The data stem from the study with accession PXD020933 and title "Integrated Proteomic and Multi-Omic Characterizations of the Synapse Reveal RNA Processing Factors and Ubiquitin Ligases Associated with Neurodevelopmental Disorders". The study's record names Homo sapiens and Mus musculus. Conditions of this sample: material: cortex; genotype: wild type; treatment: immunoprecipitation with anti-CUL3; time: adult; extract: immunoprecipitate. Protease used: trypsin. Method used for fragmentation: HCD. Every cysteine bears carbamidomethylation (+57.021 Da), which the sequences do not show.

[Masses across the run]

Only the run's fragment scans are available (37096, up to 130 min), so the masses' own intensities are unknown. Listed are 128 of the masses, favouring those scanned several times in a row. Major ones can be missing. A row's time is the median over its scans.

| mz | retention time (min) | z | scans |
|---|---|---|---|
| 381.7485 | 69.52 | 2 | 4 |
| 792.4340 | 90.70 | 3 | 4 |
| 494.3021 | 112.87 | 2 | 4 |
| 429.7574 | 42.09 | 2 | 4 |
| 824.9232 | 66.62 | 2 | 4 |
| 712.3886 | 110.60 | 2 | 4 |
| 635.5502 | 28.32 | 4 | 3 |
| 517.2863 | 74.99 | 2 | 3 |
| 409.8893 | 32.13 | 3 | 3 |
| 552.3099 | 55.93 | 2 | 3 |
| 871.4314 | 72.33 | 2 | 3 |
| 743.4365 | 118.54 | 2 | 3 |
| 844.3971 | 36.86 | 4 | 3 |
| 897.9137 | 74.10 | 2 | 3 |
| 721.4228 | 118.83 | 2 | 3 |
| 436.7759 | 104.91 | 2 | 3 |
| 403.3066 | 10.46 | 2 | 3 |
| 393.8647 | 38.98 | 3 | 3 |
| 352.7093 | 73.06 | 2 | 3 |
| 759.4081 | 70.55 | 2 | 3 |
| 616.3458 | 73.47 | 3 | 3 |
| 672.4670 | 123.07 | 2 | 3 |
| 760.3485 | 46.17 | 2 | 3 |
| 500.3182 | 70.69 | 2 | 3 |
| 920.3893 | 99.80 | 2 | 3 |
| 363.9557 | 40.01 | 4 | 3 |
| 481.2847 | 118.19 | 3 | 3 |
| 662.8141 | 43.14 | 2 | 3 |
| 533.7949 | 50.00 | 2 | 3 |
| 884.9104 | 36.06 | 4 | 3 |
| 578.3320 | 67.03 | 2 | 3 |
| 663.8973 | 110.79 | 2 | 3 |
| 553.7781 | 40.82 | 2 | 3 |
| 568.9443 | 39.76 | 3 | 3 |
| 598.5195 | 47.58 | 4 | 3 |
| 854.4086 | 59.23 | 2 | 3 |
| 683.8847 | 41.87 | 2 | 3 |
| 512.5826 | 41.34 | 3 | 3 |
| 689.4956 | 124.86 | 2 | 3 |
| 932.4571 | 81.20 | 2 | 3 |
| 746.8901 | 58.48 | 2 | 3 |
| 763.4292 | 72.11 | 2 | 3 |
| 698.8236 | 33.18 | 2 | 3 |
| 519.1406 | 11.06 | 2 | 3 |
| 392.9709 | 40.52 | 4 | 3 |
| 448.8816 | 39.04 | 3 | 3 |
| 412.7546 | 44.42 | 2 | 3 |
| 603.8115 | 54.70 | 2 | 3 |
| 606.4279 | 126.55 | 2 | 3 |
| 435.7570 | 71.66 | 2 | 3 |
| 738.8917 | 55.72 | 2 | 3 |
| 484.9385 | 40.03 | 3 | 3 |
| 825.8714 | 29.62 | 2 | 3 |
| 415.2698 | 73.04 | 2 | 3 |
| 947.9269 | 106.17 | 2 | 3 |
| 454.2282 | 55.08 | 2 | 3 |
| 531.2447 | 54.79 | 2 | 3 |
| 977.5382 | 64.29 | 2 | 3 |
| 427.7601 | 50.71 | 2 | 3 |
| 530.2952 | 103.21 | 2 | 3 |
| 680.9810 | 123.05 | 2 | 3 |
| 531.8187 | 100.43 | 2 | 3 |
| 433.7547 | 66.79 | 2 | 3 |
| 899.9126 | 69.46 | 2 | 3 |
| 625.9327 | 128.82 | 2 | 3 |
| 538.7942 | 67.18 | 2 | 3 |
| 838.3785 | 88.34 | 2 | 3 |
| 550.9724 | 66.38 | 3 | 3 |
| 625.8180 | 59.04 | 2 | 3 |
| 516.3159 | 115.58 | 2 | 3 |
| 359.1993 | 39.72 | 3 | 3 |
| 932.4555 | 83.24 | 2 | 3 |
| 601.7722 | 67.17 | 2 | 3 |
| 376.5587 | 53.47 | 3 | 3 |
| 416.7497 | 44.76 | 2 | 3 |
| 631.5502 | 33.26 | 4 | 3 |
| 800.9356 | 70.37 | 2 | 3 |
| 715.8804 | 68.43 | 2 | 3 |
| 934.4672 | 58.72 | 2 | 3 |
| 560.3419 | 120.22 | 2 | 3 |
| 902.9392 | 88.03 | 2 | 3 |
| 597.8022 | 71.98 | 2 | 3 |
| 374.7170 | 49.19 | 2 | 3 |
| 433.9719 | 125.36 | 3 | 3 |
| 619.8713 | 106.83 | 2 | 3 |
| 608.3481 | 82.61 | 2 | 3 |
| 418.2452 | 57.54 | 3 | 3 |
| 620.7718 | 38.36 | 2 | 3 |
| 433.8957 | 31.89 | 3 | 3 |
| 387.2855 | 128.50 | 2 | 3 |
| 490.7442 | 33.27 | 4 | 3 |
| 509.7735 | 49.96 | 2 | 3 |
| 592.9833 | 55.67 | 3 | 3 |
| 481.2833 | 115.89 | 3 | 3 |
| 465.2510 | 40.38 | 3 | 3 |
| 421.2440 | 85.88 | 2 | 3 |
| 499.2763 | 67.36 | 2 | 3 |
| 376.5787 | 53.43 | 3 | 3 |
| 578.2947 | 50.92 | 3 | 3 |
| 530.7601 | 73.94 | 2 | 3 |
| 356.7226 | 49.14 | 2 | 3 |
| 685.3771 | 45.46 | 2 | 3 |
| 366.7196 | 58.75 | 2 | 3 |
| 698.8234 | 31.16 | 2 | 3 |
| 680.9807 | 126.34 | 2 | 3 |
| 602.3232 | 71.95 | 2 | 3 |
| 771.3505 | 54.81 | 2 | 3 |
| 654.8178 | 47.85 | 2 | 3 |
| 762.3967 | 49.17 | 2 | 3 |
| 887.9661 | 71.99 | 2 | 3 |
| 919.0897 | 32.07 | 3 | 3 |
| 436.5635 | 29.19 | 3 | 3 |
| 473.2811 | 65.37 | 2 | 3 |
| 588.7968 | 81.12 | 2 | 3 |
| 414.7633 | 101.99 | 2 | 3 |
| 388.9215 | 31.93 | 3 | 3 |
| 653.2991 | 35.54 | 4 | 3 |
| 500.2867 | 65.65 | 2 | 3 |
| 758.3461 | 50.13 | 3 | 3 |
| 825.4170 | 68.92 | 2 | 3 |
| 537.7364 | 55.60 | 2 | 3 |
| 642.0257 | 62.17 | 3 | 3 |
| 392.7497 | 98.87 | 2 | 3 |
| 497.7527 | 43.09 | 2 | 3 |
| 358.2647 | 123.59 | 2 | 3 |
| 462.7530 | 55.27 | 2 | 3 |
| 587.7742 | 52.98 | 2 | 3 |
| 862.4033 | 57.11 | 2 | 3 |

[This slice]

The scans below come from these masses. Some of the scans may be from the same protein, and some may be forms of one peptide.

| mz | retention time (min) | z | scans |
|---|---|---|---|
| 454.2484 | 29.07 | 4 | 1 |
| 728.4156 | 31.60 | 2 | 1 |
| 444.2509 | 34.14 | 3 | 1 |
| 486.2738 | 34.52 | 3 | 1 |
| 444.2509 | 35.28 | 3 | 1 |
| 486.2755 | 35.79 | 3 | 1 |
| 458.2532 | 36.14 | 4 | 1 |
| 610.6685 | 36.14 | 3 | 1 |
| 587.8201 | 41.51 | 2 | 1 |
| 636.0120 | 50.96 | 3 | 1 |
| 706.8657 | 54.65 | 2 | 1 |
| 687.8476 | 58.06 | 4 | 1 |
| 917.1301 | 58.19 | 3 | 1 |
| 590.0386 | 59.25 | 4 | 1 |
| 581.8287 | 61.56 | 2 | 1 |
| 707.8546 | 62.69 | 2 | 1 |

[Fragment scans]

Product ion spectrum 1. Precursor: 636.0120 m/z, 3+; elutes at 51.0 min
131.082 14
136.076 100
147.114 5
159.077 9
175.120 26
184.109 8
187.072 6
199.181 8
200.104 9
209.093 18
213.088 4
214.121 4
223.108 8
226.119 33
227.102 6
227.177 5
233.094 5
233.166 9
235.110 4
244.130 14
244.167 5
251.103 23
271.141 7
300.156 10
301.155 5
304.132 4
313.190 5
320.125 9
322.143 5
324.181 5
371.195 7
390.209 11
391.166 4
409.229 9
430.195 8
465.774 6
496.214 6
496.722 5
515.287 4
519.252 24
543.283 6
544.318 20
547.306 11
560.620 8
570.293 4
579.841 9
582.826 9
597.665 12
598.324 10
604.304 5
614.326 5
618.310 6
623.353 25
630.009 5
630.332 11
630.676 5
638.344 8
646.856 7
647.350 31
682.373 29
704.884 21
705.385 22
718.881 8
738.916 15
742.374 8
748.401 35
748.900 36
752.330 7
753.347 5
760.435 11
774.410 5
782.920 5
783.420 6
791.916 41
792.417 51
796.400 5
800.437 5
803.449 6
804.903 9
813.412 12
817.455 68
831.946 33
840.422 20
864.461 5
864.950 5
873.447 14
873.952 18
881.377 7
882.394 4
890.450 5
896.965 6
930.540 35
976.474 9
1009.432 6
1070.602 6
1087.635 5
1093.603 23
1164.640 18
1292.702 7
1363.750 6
Candidates:
#1 DKGEIAQAYIGLKETNR - 90%
From: Unconventional myosin-Va (Myo5a, Q99104)
Peak labels: imm Y (136.076); y7 (817.455); y8 (930.540); b2-H2O (226.119); y15²⁺ (831.946); y5 (647.350); y12²⁺ (682.373); y1 (175.120); y4 (519.252); y9 (1093.603); y10 (1164.640); y13²⁺ (738.916); b2 (244.130); b8 (813.412); y16³⁺ (597.665); y6 (760.435); y9²⁺ (547.306); y3 (390.209); b12²⁺ (630.332); GEI internal (300.156); GE-CO internal (159.077); y10²⁺ (582.826); AQ internal (200.104); b9 (976.474); y7²⁺ (409.229); b4 (430.195); y11-NH3²⁺ (638.344); b7 (742.374); y11²⁺ (646.856); AQA internal (271.141); y11 (1292.702); GEIA internal (371.195); GE internal (187.072); y8²⁺ (465.774); b5 (543.283); b2-NH3 (227.102); y12 (1363.750); y14²⁺ (803.449); IAQ internal (313.190); y7-NH3 (800.437); b6 (614.326); b3 (301.155); y5²⁺ (324.181); p-H2O³⁺ (630.009); a5 (515.287); AY internal (235.110)

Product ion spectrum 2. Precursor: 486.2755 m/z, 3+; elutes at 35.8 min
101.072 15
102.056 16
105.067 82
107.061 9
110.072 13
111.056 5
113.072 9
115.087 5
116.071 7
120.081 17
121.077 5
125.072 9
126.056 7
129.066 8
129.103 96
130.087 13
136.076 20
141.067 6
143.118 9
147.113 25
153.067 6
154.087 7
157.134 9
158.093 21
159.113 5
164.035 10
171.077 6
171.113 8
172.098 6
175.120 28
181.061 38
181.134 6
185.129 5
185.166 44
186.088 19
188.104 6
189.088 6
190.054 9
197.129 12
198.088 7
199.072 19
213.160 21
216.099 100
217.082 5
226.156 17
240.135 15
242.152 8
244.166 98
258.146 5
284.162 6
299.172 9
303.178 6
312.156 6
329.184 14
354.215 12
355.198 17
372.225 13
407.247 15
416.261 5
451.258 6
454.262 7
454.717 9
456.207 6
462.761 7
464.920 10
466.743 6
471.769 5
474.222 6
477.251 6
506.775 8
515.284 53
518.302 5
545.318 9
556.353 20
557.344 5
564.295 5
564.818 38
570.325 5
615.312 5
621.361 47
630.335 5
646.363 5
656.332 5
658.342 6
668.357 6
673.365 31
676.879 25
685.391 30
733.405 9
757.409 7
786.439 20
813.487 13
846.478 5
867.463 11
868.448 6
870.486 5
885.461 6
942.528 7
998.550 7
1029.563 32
Candidates:
#1 SQLVSQ[+0.9840]KEAIQPK - 98%
From: Unconventional myosin-Va (Myo5a, Q99104)
Peak labels: b2 (216.099); y2 (244.166); y1-H2O (129.103); b5 (515.284); y11²⁺ (621.361); LV-CO internal (185.166); y10²⁺ (564.818); y9 (1029.563); y6 (685.391); y12-NH3²⁺ (676.879); y1 (147.113); LV internal (213.160); y5 (556.353); b2-NH3 (199.072); y2-H2O (226.156); y3-NH3 (355.198); imm E (102.056); imm Q (101.072); y7²⁺ (407.247); b3 (329.184); y1-NH3 (130.087); y7 (813.487); y3 (372.225); y3-H2O (354.215); AI-CO internal (157.134); y9-NH3²⁺ (506.775); QL internal (242.152); y8 (942.528); b2-H2O (198.088); y8-H2O²⁺ (462.761); a2 (188.104); SQ[+0.9840]KE internal (474.222); SQ[+0.9840]-CO internal (189.088); b3-NH3 (312.156); Q[+0.9840]K internal (258.146); AI internal (185.129); SQ[+0.9840] internal (217.082); y8²⁺ (471.769)

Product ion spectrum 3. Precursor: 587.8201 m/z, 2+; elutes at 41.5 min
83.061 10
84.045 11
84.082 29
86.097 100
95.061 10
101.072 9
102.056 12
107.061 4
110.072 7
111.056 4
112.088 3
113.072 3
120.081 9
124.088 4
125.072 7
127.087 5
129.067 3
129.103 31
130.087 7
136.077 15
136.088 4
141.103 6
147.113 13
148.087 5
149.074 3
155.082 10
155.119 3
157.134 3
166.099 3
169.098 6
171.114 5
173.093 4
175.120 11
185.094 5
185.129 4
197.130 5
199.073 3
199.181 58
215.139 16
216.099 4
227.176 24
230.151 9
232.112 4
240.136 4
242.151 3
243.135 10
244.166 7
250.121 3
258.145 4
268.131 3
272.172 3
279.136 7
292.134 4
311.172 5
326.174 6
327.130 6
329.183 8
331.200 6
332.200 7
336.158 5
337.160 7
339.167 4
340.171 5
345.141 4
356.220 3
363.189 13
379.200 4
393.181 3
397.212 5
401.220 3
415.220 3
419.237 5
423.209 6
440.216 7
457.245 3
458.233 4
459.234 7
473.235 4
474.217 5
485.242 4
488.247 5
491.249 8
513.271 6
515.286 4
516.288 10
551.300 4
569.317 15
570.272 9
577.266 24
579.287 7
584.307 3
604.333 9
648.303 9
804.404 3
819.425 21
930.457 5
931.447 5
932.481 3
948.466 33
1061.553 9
Candidates:
#1 LLESQLQSQ[+0.9840]K - 98%
From: Unconventional myosin-Va (Myo5a, Q99104)
Peak labels: imm L/I (86.097); a2 (199.181); y8 (948.466); y1-H2O (129.103); imm K-NH3 (84.082); b2 (227.176); y7 (819.425); y3 (363.189); y1 (147.113); imm E (102.056); imm E-H2O (84.045); y9 (1061.553); imm Q (101.072); y5 (604.333); y4 (491.249); SQL internal (329.183); y1-NH3 (130.087); ESQ-H2O internal (327.130); y8-H2O (930.457); y4-NH3 (474.217); y8-NH3 (931.447); SQL-H2O internal (311.172); y2-H2O (258.145); ESQ internal (345.141); y4-H2O (473.235); SQLQ internal (457.245); b3 (356.220)

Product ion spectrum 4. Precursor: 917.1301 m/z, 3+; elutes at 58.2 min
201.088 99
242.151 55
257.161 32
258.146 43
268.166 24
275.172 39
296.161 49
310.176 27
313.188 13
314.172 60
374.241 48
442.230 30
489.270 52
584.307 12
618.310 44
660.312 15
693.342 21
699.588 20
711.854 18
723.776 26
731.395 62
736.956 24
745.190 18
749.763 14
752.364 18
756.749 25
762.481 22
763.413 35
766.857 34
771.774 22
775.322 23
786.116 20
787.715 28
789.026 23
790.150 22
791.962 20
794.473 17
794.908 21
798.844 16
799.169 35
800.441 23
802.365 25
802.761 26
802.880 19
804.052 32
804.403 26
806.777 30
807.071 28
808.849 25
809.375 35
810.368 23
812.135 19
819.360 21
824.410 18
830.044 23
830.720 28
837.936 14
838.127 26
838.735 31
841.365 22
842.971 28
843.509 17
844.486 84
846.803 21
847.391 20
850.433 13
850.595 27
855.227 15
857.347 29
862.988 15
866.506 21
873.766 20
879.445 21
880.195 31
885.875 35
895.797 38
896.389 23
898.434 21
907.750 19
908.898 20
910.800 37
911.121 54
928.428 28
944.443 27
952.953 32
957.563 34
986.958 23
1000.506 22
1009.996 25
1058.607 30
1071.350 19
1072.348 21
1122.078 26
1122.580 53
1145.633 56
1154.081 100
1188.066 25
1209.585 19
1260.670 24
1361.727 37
Candidates:
#1 EAIQPKDDKNTM[+15.9949]TDSTILLEDVQK selected as M+1 - 80%
#2 EAIQP[+15.9949]KDDKNTMTDSTILLEDVQK selected as M+1 - 20%
The site of the modification is ambiguous.
From: Unconventional myosin-Va (Myo5a, Q99104)
Peak labels (top candidate): y20²⁺ (1154.081); b2 (201.088); y7 (844.486); y6 (731.395); b3 (314.172); y10 (1145.633); p-NH3³⁺ (911.121); y20-CH4SO²⁺ 13C (1122.580); y4 (489.270); b3-H2O (296.161); y3 (374.241); y5 (618.310); y2-NH3 (258.146); y2 (275.172); p-H2O³⁺ (910.800); y12 (1361.727); y8 (957.563); b17²⁺ (952.953); y2-H2O (257.161); b4 (442.230); y9 (1058.607); b17-NH3²⁺ (944.443); y20-CH4SO²⁺ (1122.078); b21²⁺ (1188.066); b14²⁺ (802.365); y11 (1260.670); y21-NH3²⁺ (1209.585); AIQ internal (313.188); PKDDK internal (584.307)

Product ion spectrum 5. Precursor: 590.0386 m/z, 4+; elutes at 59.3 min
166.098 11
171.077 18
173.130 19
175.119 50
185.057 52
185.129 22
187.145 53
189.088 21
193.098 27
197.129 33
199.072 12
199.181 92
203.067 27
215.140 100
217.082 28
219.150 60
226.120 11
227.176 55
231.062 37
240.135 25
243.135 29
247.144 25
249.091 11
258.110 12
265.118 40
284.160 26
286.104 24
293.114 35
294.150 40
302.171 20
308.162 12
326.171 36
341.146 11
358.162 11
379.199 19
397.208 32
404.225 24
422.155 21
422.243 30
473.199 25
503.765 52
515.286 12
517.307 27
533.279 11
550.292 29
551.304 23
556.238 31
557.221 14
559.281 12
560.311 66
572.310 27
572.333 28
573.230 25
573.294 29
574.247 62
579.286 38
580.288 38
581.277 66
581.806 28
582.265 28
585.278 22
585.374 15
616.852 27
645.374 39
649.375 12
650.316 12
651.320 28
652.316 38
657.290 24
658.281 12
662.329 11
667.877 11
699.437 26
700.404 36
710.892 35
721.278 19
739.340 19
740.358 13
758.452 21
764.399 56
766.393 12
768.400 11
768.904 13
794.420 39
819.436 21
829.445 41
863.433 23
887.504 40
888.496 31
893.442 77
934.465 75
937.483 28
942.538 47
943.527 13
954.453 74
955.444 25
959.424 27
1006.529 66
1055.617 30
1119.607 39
Candidates:
#1 DDKNTM[+15.9949]TDSTILLEDVQKM[+15.9949]K - 99%
From: Unconventional myosin-Va (Myo5a, Q99104)
Peak labels: y7 (893.442); y16-NH3²⁺ (934.465); y9²⁺ (560.311); y8 (1006.529); b5 (574.247); y6 (764.399); y8²⁺ (503.765); y7-CH4SO (829.445); y2 (294.150); y9 (1119.607); b2 (231.062); y6-CH4SO (700.404); y12²⁺ (710.892); b5-H2O (556.238); y9-CH4SO (1055.617); y3 (422.243); y4 (550.292); a2 (203.067); y10²⁺ (616.852); STI-H2O internal (284.160); b4 (473.199); y9-H2O²⁺ (551.304); STI internal (302.171); b6 (721.278); b3-H2O²⁺ (171.077); y5-CH4SO (585.374); b5-NH3 (557.221); y13²⁺ 13C (768.904); y5 (649.375); y4-NH3 (533.279); LED internal (358.162); y13²⁺ (768.400); b3-H2O (341.146)

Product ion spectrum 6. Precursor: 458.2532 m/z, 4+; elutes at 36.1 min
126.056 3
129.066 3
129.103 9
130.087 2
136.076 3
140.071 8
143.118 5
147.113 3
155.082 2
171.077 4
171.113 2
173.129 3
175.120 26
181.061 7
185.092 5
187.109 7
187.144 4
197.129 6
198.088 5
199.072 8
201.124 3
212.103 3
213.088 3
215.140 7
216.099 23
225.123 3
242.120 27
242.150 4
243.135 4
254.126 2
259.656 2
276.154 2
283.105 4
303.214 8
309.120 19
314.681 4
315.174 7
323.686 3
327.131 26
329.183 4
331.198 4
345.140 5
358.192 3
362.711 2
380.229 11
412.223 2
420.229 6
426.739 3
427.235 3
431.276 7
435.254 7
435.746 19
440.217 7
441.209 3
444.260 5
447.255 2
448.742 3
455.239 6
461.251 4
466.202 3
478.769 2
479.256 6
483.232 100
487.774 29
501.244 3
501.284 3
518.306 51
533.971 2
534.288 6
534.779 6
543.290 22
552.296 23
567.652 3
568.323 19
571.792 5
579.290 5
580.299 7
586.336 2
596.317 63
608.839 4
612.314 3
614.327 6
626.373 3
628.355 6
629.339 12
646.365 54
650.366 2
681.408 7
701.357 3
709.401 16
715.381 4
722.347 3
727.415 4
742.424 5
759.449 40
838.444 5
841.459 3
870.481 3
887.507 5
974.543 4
Candidates:
#1 ETNRLLESQLQSQKR - 99%
From: Unconventional myosin-Va (Myo5a, Q99104)
Peak labels: b4-H2O (483.232); b5-H2O (596.317); y5 (646.365); y4 (518.306); y6 (759.449); y8²⁺ (487.774); b4-H2O²⁺ (242.120); y1 (175.120); b3-H2O (327.131); TN internal (216.099); y9²⁺ (552.296); y9-H2O²⁺ (543.290); y7-NH3²⁺ (435.746); b6-H2O (709.401); y5-NH3 (629.339); y6²⁺ (380.229); y2 (303.214); y7-H2O²⁺ (435.254); y5-NH3²⁺ (315.174); LE-CO internal (215.140); y3 (431.276); y8-NH3²⁺ (479.256); y5-H2O (628.355); b5 (614.327); b3 (345.140); y7 (887.507); TN-H2O internal (198.088); y7²⁺ (444.260); y6-NH3 (742.424); b7-H2O (838.444); y5-H2O²⁺ (314.681); b6 (727.415); QL internal (242.150); y8 (974.543); y10²⁺ (608.839); SQL internal (329.183); LE internal (243.135); y5²⁺ (323.686); b2-H2O (213.088); y7-NH3 (870.481); b4 (501.244); y14³⁺ (567.652); y4-NH3 (501.284); LE-H2O internal (225.123); y13³⁺ (533.971); a5 (586.336); y4²⁺ (259.656); y8-H2O²⁺ (478.769)

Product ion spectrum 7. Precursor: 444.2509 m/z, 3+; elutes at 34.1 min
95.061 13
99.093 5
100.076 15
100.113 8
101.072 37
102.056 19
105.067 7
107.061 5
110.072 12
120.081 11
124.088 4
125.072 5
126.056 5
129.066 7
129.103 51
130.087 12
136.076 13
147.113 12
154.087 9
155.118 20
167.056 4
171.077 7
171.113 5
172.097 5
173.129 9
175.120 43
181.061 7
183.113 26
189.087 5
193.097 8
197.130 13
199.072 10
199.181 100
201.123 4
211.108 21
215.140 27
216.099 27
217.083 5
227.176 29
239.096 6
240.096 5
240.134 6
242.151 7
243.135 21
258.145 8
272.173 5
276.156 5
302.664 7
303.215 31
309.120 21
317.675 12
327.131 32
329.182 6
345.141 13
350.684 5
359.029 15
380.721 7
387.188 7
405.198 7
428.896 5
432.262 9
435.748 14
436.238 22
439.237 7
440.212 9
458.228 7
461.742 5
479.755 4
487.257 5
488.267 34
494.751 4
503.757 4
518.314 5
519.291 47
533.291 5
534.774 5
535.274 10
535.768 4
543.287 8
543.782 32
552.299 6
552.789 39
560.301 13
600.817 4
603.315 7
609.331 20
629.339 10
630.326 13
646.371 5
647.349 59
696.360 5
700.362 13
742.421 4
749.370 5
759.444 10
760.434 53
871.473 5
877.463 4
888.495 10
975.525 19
Compared with scan 3, this peptide measures about 156.11 Da heavier. Shared peaks include that scan's b2. Shifted by that mass: scan 3's y1 to 303.215 (y2 here), y3 to 519.291 (y4 here), y4 to 647.349 (y5 here), y5 to 760.434 (y6 here), y7 to 975.525 (y8 here).
Candidates:
#1 LLESQLQSQ[+0.9840]KR - 99%
From: Unconventional myosin-Va (Myo5a, Q99104)
Peak labels: a2 (199.181); y5 (647.349); y6 (760.434); y4 (519.291); y1 (175.120); y9²⁺ (552.789); imm Q (101.072); y8²⁺ (488.267); y9-H2O²⁺ (543.782); ESQ-H2O internal (327.131); y2 (303.215); b2 (227.176); LE-CO internal (215.140); SQ internal (216.099); y7-NH3²⁺ (436.238); LE internal (243.135); y10²⁺ (609.331); imm E (102.056); y8 (975.525); y7-H2O²⁺ (435.748); y5-NH3 (630.326); ESQ internal (345.141); ES-H2O internal (199.072); y5-H2O (629.339); y7 (888.495); y3 (432.262); Q[+0.9840]K internal (258.145); QL internal (242.151); y6²⁺ (380.721); LESQ internal (458.228); SQL internal (329.182); ES internal (217.083); ES-CO internal (189.087); y7-NH3 (871.473); y6-H2O (742.421); y10-NH3²⁺ (600.817); y8-NH3²⁺ (479.755)

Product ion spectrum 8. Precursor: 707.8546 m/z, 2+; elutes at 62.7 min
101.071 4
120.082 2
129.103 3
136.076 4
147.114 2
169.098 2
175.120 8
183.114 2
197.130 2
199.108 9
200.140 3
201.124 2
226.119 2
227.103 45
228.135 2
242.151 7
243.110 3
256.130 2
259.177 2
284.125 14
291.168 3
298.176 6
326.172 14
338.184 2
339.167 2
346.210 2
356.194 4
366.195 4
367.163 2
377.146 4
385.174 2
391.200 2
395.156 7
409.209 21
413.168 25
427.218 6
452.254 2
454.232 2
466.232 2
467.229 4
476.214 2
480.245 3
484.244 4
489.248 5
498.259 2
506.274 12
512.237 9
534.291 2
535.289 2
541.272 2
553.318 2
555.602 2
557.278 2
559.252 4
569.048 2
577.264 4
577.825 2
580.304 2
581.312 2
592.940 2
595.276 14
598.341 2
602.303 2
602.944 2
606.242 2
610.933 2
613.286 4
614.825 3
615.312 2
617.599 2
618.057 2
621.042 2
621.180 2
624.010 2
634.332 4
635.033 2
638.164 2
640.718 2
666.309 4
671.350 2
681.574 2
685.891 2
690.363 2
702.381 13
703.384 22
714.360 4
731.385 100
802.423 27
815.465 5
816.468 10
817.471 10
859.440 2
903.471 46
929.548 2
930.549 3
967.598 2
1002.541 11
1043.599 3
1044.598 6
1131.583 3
Candidates:
#1 [+27.9949]-SAPEVTAPGAPAYR - 85%
#2 S[+27.9949]APEVTAPGAPAYR - 5%
The site of the modification is ambiguous.
From: Unconventional myosin-Va (Myo5a, Q99104)
Peak labels (top candidate): y7 (731.385); y9 (903.471); PE internal (227.103); y8 (802.423); b4 (413.168); PEV internal (326.172); b6-H2O (595.276); b3 (284.125); y4 (506.274); y10 (1002.541); b5 (512.237); PE-CO internal (199.108); y1 (175.120); b4-H2O (395.156); PEVT internal (427.218); y4-NH3 (489.248); y6 (634.332); y7-NH3 (714.360); imm Y (136.076); b7-H2O (666.309); b6 (613.286); y7²⁺ (366.195); a5 (484.244); y11 (1131.583); y12²⁺ (614.825); a3 (256.130); PEVTA internal (498.259); a4 (385.174); APG internal (226.119); y2 (338.184); PGAPAY internal (557.278); VT internal (201.124); AP internal (169.098); VT-H2O internal (183.114)

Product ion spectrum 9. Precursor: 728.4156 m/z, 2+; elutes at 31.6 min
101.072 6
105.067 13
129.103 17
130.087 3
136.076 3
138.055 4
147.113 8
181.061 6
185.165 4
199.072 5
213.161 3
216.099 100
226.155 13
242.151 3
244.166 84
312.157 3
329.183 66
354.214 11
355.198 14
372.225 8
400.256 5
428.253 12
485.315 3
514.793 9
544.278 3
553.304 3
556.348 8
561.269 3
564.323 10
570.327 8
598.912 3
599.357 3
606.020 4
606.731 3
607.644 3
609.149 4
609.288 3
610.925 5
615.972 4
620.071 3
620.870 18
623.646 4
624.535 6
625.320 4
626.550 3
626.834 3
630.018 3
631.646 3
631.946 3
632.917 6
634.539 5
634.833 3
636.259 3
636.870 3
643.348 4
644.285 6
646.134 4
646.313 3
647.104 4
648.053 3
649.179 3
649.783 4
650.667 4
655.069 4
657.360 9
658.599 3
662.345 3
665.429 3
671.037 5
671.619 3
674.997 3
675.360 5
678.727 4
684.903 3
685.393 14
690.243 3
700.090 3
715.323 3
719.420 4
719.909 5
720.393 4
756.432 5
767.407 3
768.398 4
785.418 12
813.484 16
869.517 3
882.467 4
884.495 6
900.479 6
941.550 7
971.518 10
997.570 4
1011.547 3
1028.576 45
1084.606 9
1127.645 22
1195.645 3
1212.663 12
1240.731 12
Compared with scan 2, the neutral mass is about 0.99 Da lighter. The peaks in common include scan 2's b2, b3, y1, y2, y3, y5, y6 and y7. Moved by the same mass, divided by the ion's charge: scan 2's y8 to 941.550, y9 to 1028.576, y10²⁺ to 564.323, y11²⁺ to 620.870.
Candidates:
#1 SQLVSQKEAIQPK - 99%
From: Unconventional myosin-Va (Myo5a, Q99104)
Peak labels: b2 (216.099); y2 (244.166); b3 (329.183); y9 (1028.576); y10 (1127.645); y11²⁺ (620.870); y1-H2O (129.103); y7 (813.484); y3-NH3 (355.198); y6 (685.393); y2-H2O (226.155); b4 (428.253); y11 (1240.731); b11 (1212.663); y3-H2O (354.214); y10²⁺ (564.323); b9 (971.518); b10 (1084.606); y9²⁺ (514.793); y1 (147.113); y3 (372.225); y5 (556.348); y8 (941.550); b8 (900.479); imm Q (101.072); b2-NH3 (199.072); p-NH3²⁺ (719.909); a4 (400.256); b6 (643.348); LV-CO internal (185.165); b8-H2O (882.467); y12²⁺ (684.903); y9-NH3 (1011.547); LV internal (213.161); b3-NH3 (312.157); y4 (485.315); b11-NH3 (1195.645); QL internal (242.151); y1-NH3 (130.087)

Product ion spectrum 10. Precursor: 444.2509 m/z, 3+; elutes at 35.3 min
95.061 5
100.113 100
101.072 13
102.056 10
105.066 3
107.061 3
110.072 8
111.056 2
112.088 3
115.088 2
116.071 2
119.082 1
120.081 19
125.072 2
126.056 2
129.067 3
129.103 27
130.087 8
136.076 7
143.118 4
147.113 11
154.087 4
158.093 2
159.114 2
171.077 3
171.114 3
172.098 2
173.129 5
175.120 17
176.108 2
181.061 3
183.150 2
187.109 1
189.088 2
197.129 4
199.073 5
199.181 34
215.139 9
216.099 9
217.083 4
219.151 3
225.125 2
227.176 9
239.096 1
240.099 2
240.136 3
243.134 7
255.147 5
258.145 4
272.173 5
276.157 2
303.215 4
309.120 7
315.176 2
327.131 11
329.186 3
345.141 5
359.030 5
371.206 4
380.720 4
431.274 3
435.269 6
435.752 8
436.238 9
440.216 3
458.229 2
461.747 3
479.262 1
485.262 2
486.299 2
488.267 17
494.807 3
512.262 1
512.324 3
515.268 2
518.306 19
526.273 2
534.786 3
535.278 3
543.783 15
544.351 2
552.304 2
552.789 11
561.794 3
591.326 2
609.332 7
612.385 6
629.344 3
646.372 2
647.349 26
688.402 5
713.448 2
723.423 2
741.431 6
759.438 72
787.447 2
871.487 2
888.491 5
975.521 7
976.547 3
Same precursor as scan 7. A modification may sit on another residue here, which would move the fragments between the two sites. Shared peaks include that scan's y2, y5, y6²⁺, y7, y8, y8²⁺, y9²⁺ and y10²⁺.
Candidates:
#1 LLESQLQ[+0.9840]SQKR - 95%
From: Unconventional myosin-Va (Myo5a, Q99104)
Peak labels: a2 (199.181); y5 (647.349); y4 (518.306); y1 (175.120); y8²⁺ (488.267); y9-H2O²⁺ (543.783); imm Q (101.072); ESQ-H2O internal (327.131); y9²⁺ (552.789); imm E (102.056); y7-NH3²⁺ (436.238); b2 (227.176); y8 (975.521); y10²⁺ (609.332); ESQ internal (345.141); y7 (888.491); y6²⁺ (380.720); y2 (303.215); y3 (431.274); imm R-NH3 (112.088); SQL internal (329.186); y5-H2O (629.344); y1-NH3 (158.093); LESQ internal (458.229); y5-H2O²⁺ (315.176); y8-H2O²⁺ (479.262)

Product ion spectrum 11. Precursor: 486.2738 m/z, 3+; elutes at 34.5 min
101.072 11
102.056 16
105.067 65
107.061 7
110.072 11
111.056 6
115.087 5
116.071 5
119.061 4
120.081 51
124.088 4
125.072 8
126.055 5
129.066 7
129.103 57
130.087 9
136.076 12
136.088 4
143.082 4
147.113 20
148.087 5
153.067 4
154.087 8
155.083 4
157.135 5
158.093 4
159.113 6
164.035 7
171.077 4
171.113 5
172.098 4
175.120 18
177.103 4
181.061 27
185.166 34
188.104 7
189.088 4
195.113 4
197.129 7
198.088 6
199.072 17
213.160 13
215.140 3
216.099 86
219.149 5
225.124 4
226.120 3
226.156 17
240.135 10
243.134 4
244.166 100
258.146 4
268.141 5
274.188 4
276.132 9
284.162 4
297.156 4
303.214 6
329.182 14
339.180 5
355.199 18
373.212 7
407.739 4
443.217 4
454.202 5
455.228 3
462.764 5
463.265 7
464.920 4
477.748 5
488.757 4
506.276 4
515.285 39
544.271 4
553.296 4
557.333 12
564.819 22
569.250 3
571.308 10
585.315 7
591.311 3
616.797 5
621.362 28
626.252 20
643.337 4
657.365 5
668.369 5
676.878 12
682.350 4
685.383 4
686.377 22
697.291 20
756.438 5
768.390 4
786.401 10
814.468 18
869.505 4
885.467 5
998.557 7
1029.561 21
The same precursor as scan 2. A modification may sit on another residue here, which would move the fragments between the two sites. The peaks in common include that scan's b2, b3, b5, y1, y2, y9, y10²⁺ and y11²⁺.
Candidates:
#1 SQLVSQKEAIQ[+0.9840]PK - 99%
From: Unconventional myosin-Va (Myo5a, Q99104)
Peak labels: y2 (244.166); b2 (216.099); y1-H2O (129.103); b5 (515.285); LV-CO internal (185.166); y11²⁺ (621.362); y6 (686.377); y10²⁺ (564.819); y9 (1029.561); y1 (147.113); y7 (814.468); y3-H2O (355.199); y2-H2O (226.156); b2-NH3 (199.072); imm E (102.056); b3 (329.182); LV internal (213.160); y12-NH3²⁺ (676.878); y5 (557.333); imm Q (101.072); KE-H2O internal (240.135); y1-NH3 (130.087); a2 (188.104); y3 (373.212); b2-H2O (198.088); b9-NH3²⁺ (477.748); y6-H2O (668.369); y8-H2O²⁺ (462.764); EAIQ[+0.9840] internal (443.217); y7²⁺ (407.739); IQ[+0.9840] internal (243.134); KE internal (258.146); y9-H2O²⁺ (506.276); b6 (643.337); IQ[+0.9840]-CO internal (215.140)

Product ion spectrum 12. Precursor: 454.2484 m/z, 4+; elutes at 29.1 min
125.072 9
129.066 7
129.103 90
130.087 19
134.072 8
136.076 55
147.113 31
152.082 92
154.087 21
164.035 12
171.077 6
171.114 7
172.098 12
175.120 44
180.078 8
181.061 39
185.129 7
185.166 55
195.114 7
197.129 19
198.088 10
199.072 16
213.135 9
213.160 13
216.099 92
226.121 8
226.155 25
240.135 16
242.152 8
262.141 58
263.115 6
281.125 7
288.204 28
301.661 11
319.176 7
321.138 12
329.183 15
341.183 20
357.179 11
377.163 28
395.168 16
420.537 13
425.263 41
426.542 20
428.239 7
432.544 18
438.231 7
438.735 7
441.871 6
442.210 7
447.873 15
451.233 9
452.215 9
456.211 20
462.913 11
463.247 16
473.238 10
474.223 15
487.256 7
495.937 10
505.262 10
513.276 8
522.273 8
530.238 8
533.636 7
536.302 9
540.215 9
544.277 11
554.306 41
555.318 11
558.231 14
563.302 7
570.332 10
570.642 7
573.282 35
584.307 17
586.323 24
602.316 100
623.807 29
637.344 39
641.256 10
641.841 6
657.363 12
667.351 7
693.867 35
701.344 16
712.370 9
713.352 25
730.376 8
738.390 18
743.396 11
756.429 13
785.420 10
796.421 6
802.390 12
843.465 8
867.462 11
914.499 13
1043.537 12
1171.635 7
Relative to scan 9, the neutral mass is about 358.15 Da heavier. Shared peaks include that scan's b2, b3 and y1. Moved by the same mass: that scan's y2 to 602.316 (y5 here), y3 to 730.376 (y6 here), y4 to 843.465 (y7 here), y5 to 914.499 (y8 here), y6 to 1043.537 (y9 here).
Candidates:
#1 SQLVSQKEAIQPKDDK - 99%
From: Unconventional myosin-Va (Myo5a, Q99104)
Peak labels: y5 (602.316); b2 (216.099); y1-H2O (129.103); y2 (262.141); y12²⁺ (693.867); y1 (147.113); y6-NH3 (713.352); y10²⁺ (586.323); PKDD internal (456.211); PKD internal (341.183); y1-NH3 (130.087); y5-H2O (584.307); b2-NH3 (199.072); y12³⁺ 13C (463.247); b3 (329.183); y8 (914.499); y9 (1043.537); y6-NH3²⁺ (357.179); y13²⁺ (743.396); y12³⁺ (462.913); y5²⁺ (301.661); SQKE internal (473.238); b2-H2O (198.088); y4 (505.262); y13³⁺ (495.937); y6-H2O (712.370); y9²⁺ (522.273); y6 (730.376); y7 (843.465); y14³⁺ (533.636); y4-H2O (487.256); y10 (1171.635); y11-NH3²⁺ (641.841)

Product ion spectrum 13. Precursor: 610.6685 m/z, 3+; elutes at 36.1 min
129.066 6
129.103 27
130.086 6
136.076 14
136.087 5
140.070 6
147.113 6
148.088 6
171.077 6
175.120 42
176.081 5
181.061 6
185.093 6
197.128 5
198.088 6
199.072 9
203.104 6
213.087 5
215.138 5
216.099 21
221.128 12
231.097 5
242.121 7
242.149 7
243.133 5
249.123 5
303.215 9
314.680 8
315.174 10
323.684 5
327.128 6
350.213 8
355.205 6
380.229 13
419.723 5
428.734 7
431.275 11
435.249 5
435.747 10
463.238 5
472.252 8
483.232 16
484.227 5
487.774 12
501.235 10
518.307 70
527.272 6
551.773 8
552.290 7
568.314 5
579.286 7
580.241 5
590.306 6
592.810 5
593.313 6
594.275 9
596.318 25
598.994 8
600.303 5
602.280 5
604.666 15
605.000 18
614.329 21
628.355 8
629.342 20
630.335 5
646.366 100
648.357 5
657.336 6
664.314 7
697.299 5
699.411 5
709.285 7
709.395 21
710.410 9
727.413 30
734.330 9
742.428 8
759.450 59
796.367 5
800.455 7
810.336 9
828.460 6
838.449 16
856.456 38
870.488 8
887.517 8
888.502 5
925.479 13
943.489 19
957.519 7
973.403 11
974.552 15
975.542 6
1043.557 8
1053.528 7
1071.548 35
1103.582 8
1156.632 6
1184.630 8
The same neutral mass as scan 6, at another charge and at about the same time. Recurring here: scan 6's y3, y4, y5, y5²⁺, y6, y6²⁺, y7 and y8²⁺.
Candidates:
#1 ETNRLLESQLQSQKR - 99%
From: Unconventional myosin-Va (Myo5a, Q99104)
Peak labels: y5 (646.366); y4 (518.307); y6 (759.450); y1 (175.120); b7 (856.456); b9 (1071.548); b6 (727.413); b5-H2O (596.318); b5 (614.329); TN internal (216.099); b6-H2O (709.395); y5-NH3 (629.342); b8 (943.489); p-H2O³⁺ 13C (605.000); b4-H2O (483.232); b7-H2O (838.449); p-H2O³⁺ (604.666); y6²⁺ (380.229); b8-H2O (925.479); y8²⁺ (487.774); y3 (431.275); y5-NH3²⁺ (315.174); y7-NH3²⁺ (435.747); y2 (303.215); a9 (1043.557); y5-H2O²⁺ (314.680); b8²⁺ (472.252); y6-NH3 (742.428); y7-NH3 (870.488); y9 (1103.582); y5-H2O (628.355); b10 (1184.630); y7 (887.517); y13²⁺ (800.455); b4-H2O²⁺ (242.121); b9-H2O (1053.528); QL internal (242.149); y8-NH3 (957.519); b7²⁺ (428.734); a2 (203.104); b3-H2O (327.128); b9-H2O²⁺ (527.272); b6-H2O²⁺ (355.205); a7 (828.460); a10 (1156.632); TN-H2O internal (198.088); LE internal (243.133); b8-H2O²⁺ (463.238); b7-H2O²⁺ (419.723); b2 (231.097); b2-H2O (213.087); LE-CO internal (215.138); y7-H2O²⁺ (435.249); y5²⁺ (323.684)

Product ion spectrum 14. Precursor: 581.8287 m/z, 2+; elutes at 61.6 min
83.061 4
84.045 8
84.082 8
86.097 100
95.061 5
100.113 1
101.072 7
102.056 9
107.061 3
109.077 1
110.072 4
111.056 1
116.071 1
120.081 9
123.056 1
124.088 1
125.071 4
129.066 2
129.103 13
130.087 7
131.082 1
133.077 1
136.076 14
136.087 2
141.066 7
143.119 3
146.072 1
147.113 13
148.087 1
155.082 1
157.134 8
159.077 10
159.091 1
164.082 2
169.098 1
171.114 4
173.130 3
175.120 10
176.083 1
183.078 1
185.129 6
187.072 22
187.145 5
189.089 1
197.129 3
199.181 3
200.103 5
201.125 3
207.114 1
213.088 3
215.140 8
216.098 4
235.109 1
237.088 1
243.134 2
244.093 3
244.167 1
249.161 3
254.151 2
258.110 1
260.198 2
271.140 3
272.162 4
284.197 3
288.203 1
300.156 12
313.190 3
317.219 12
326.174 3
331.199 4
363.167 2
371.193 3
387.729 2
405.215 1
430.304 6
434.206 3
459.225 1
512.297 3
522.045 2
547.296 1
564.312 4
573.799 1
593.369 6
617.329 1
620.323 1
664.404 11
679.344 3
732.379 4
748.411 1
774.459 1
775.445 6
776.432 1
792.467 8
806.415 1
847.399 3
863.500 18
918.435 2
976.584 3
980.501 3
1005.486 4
Candidates:
#1 GEIAQAYIGLK - 99%
From: Unconventional myosin-Va (Myo5a, Q99104)
Peak labels: imm L/I (86.097); b2 (187.072); y8 (863.500); imm Y (136.076); y1-H2O (129.103); y1 (147.113); b3 (300.156); y3 (317.219); y6 (664.404); a2 (159.077); imm E (102.056); imm K-NH3 (84.082); y7 (792.467); imm E-H2O (84.045); IA-CO internal (157.134); EI-CO internal (215.140); imm Q (101.072); y1-NH3 (130.087); y5 (593.369); y4 (430.304); IA internal (185.129); AQ internal (200.103); a3 (272.162); IG internal (171.114); y9 (976.584); IAQ internal (313.190); AQA internal (271.140); AQAY internal (434.206); IG-CO internal (143.119); IGL internal (284.197); b4 (371.193); EI internal (243.134); y2 (260.198); QAY internal (363.167); AY internal (235.109); AYIG internal (405.215); AY-CO internal (207.114)

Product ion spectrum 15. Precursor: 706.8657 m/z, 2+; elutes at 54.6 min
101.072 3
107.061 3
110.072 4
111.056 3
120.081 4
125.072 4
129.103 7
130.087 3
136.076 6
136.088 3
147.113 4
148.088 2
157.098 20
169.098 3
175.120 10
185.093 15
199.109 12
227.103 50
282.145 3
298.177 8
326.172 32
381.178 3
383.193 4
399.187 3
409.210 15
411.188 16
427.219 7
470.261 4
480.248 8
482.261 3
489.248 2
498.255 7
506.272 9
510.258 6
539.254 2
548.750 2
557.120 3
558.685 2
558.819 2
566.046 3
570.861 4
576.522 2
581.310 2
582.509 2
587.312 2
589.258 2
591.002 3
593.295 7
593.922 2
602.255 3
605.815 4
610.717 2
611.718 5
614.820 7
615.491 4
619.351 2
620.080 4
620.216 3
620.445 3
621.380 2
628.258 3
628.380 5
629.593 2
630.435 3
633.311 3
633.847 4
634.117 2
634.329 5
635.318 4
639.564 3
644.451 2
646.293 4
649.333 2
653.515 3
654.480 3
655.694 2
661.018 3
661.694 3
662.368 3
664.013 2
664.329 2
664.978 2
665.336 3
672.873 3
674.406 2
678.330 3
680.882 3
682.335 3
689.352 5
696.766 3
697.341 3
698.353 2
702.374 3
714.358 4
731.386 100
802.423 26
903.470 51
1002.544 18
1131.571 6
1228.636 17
Compared with scan 8, the neutral mass is about 1.98 Da lighter. Shared peaks include scan 8's y4, y6, y7, y8, y9, y10, y11 and y12²⁺. Moved by the same mass: scan 8's b3 to 282.145, b4 to 411.188, b5 to 510.258.
Candidates:
#1 [+26.0157]-SAPEVTAPGAPAYR - 85%
From: Unconventional myosin-Va (Myo5a, Q99104)
Peak labels: y7 (731.386); y9 (903.470); PE internal (227.103); PEV internal (326.172); y8 (802.423); a2 (157.098); y10 (1002.544); y12 (1228.636); b4 (411.188); b2 (185.093); PE-CO internal (199.109); y1 (175.120); y4 (506.272); PEVT internal (427.219); PEVTA internal (498.255); y12²⁺ (614.820); b6-H2O (593.295); b5 (510.258); y11 (1131.571); imm Y (136.076); y6 (634.329); a4 (383.193); y7-NH3 (714.358); y12-H2O²⁺ (605.815); b3 (282.145); a5 (482.261); b7 (682.335); AP internal (169.098); p-NH3²⁺ (698.353); b7-H2O (664.329); y4-NH3 (489.248)

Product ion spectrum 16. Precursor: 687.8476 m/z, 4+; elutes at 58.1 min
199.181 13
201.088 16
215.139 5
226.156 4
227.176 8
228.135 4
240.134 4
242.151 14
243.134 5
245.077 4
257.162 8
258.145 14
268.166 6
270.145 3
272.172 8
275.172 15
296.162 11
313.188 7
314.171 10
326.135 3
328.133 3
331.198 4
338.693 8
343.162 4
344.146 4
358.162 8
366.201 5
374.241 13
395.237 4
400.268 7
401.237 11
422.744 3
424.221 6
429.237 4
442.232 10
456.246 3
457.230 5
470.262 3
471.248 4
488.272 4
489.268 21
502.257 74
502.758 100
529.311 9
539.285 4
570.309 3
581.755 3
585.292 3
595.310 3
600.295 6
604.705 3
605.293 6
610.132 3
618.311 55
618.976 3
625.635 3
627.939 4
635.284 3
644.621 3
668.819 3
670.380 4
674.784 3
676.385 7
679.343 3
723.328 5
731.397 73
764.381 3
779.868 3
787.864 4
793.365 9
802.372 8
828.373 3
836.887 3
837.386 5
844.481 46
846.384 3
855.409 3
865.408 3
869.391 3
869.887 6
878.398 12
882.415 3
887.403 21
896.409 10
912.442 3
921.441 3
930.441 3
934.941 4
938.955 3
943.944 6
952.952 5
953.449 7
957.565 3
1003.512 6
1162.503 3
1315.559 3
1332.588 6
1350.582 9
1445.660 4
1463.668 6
Candidates:
#1 EAIQPKDDKNTM[+15.9949]TDSTILLEDVQK - 99%
From: Unconventional myosin-Va (Myo5a, Q99104)
Peak labels: y6 (731.397); y5 (618.311); y7 (844.481); b16-H2O²⁺ (887.403); y4 (489.268); b2 (201.088); y2 (275.172); IQ internal (242.151); y2-NH3 (258.145); y3 (374.241); IL-CO internal (199.181); b3-H2O (296.162); b3 (314.171); b16²⁺ (896.409); b4 (442.232); b14-H2O²⁺ (793.365); LED internal (358.162); b14²⁺ (802.372); y2-H2O (257.162); IL internal (227.176); b17²⁺ 13C (953.449); AIQ internal (313.188); b4-H2O (424.221); y5-H2O (600.295); b17-H2O²⁺ (943.944); b15-H2O²⁺ 13C (837.386); LE internal (243.134); y6²⁺ (366.201); LEDV internal (457.230); TI internal (215.139); b17²⁺ (952.952); b5 (539.285); VQ internal (228.135); DVQ internal (343.162); PK internal (226.156); ED internal (245.077); EDV internal (344.146); LLED internal (471.248); b15-H2O²⁺ (836.887); y7²⁺ (422.744); y8 (957.565); EDV-H2O internal (326.135)

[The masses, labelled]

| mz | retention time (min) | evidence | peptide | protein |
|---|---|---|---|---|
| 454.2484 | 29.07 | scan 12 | SQLVSQKEAIQPKDDK | Myo5a |
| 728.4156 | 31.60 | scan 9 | SQLVSQKEAIQPK | Myo5a |
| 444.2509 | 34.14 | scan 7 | LLESQLQSQ[+0.9840]KR | Myo5a |
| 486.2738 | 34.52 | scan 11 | SQLVSQKEAIQ[+0.9840]PK | Myo5a |
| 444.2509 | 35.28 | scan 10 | LLESQLQ[+0.9840]SQKR | Myo5a |
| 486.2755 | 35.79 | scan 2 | SQLVSQ[+0.9840]KEAIQPK | Myo5a |
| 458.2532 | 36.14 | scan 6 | ETNRLLESQLQSQKR | Myo5a |
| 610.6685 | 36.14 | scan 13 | ETNRLLESQLQSQKR | Myo5a |
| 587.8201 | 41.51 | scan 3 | LLESQLQSQ[+0.9840]K | Myo5a |
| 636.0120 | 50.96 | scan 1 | DKGEIAQAYIGLKETNR | Myo5a |
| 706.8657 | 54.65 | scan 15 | [+26.0157]-SAPEVTAPGAPAYR | Myo5a |
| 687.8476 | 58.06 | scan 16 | EAIQPKDDKNTM[+15.9949]TDSTILLEDVQK | Myo5a |
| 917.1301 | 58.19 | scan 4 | EAIQPKDDKNTM[+15.9949]TDSTILLEDVQK selected as M+1 (site uncertain) | Myo5a |
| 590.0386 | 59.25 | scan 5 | DDKNTM[+15.9949]TDSTILLEDVQKM[+15.9949]K | Myo5a |
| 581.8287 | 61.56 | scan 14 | GEIAQAYIGLK | Myo5a |
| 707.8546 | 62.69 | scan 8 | [+27.9949]-SAPEVTAPGAPAYR (site uncertain) | Myo5a |

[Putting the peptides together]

- Scans 1, 2, 3, 4, 5, 6, 7, 8, 9, 10, 11, 12, 13, 14, 15 and 16: 10 peptides of Unconventional myosin-Va (Myo5a, Q99104). These scans cover residues 1233-1246 and 1271-1331 of its 1853 residues.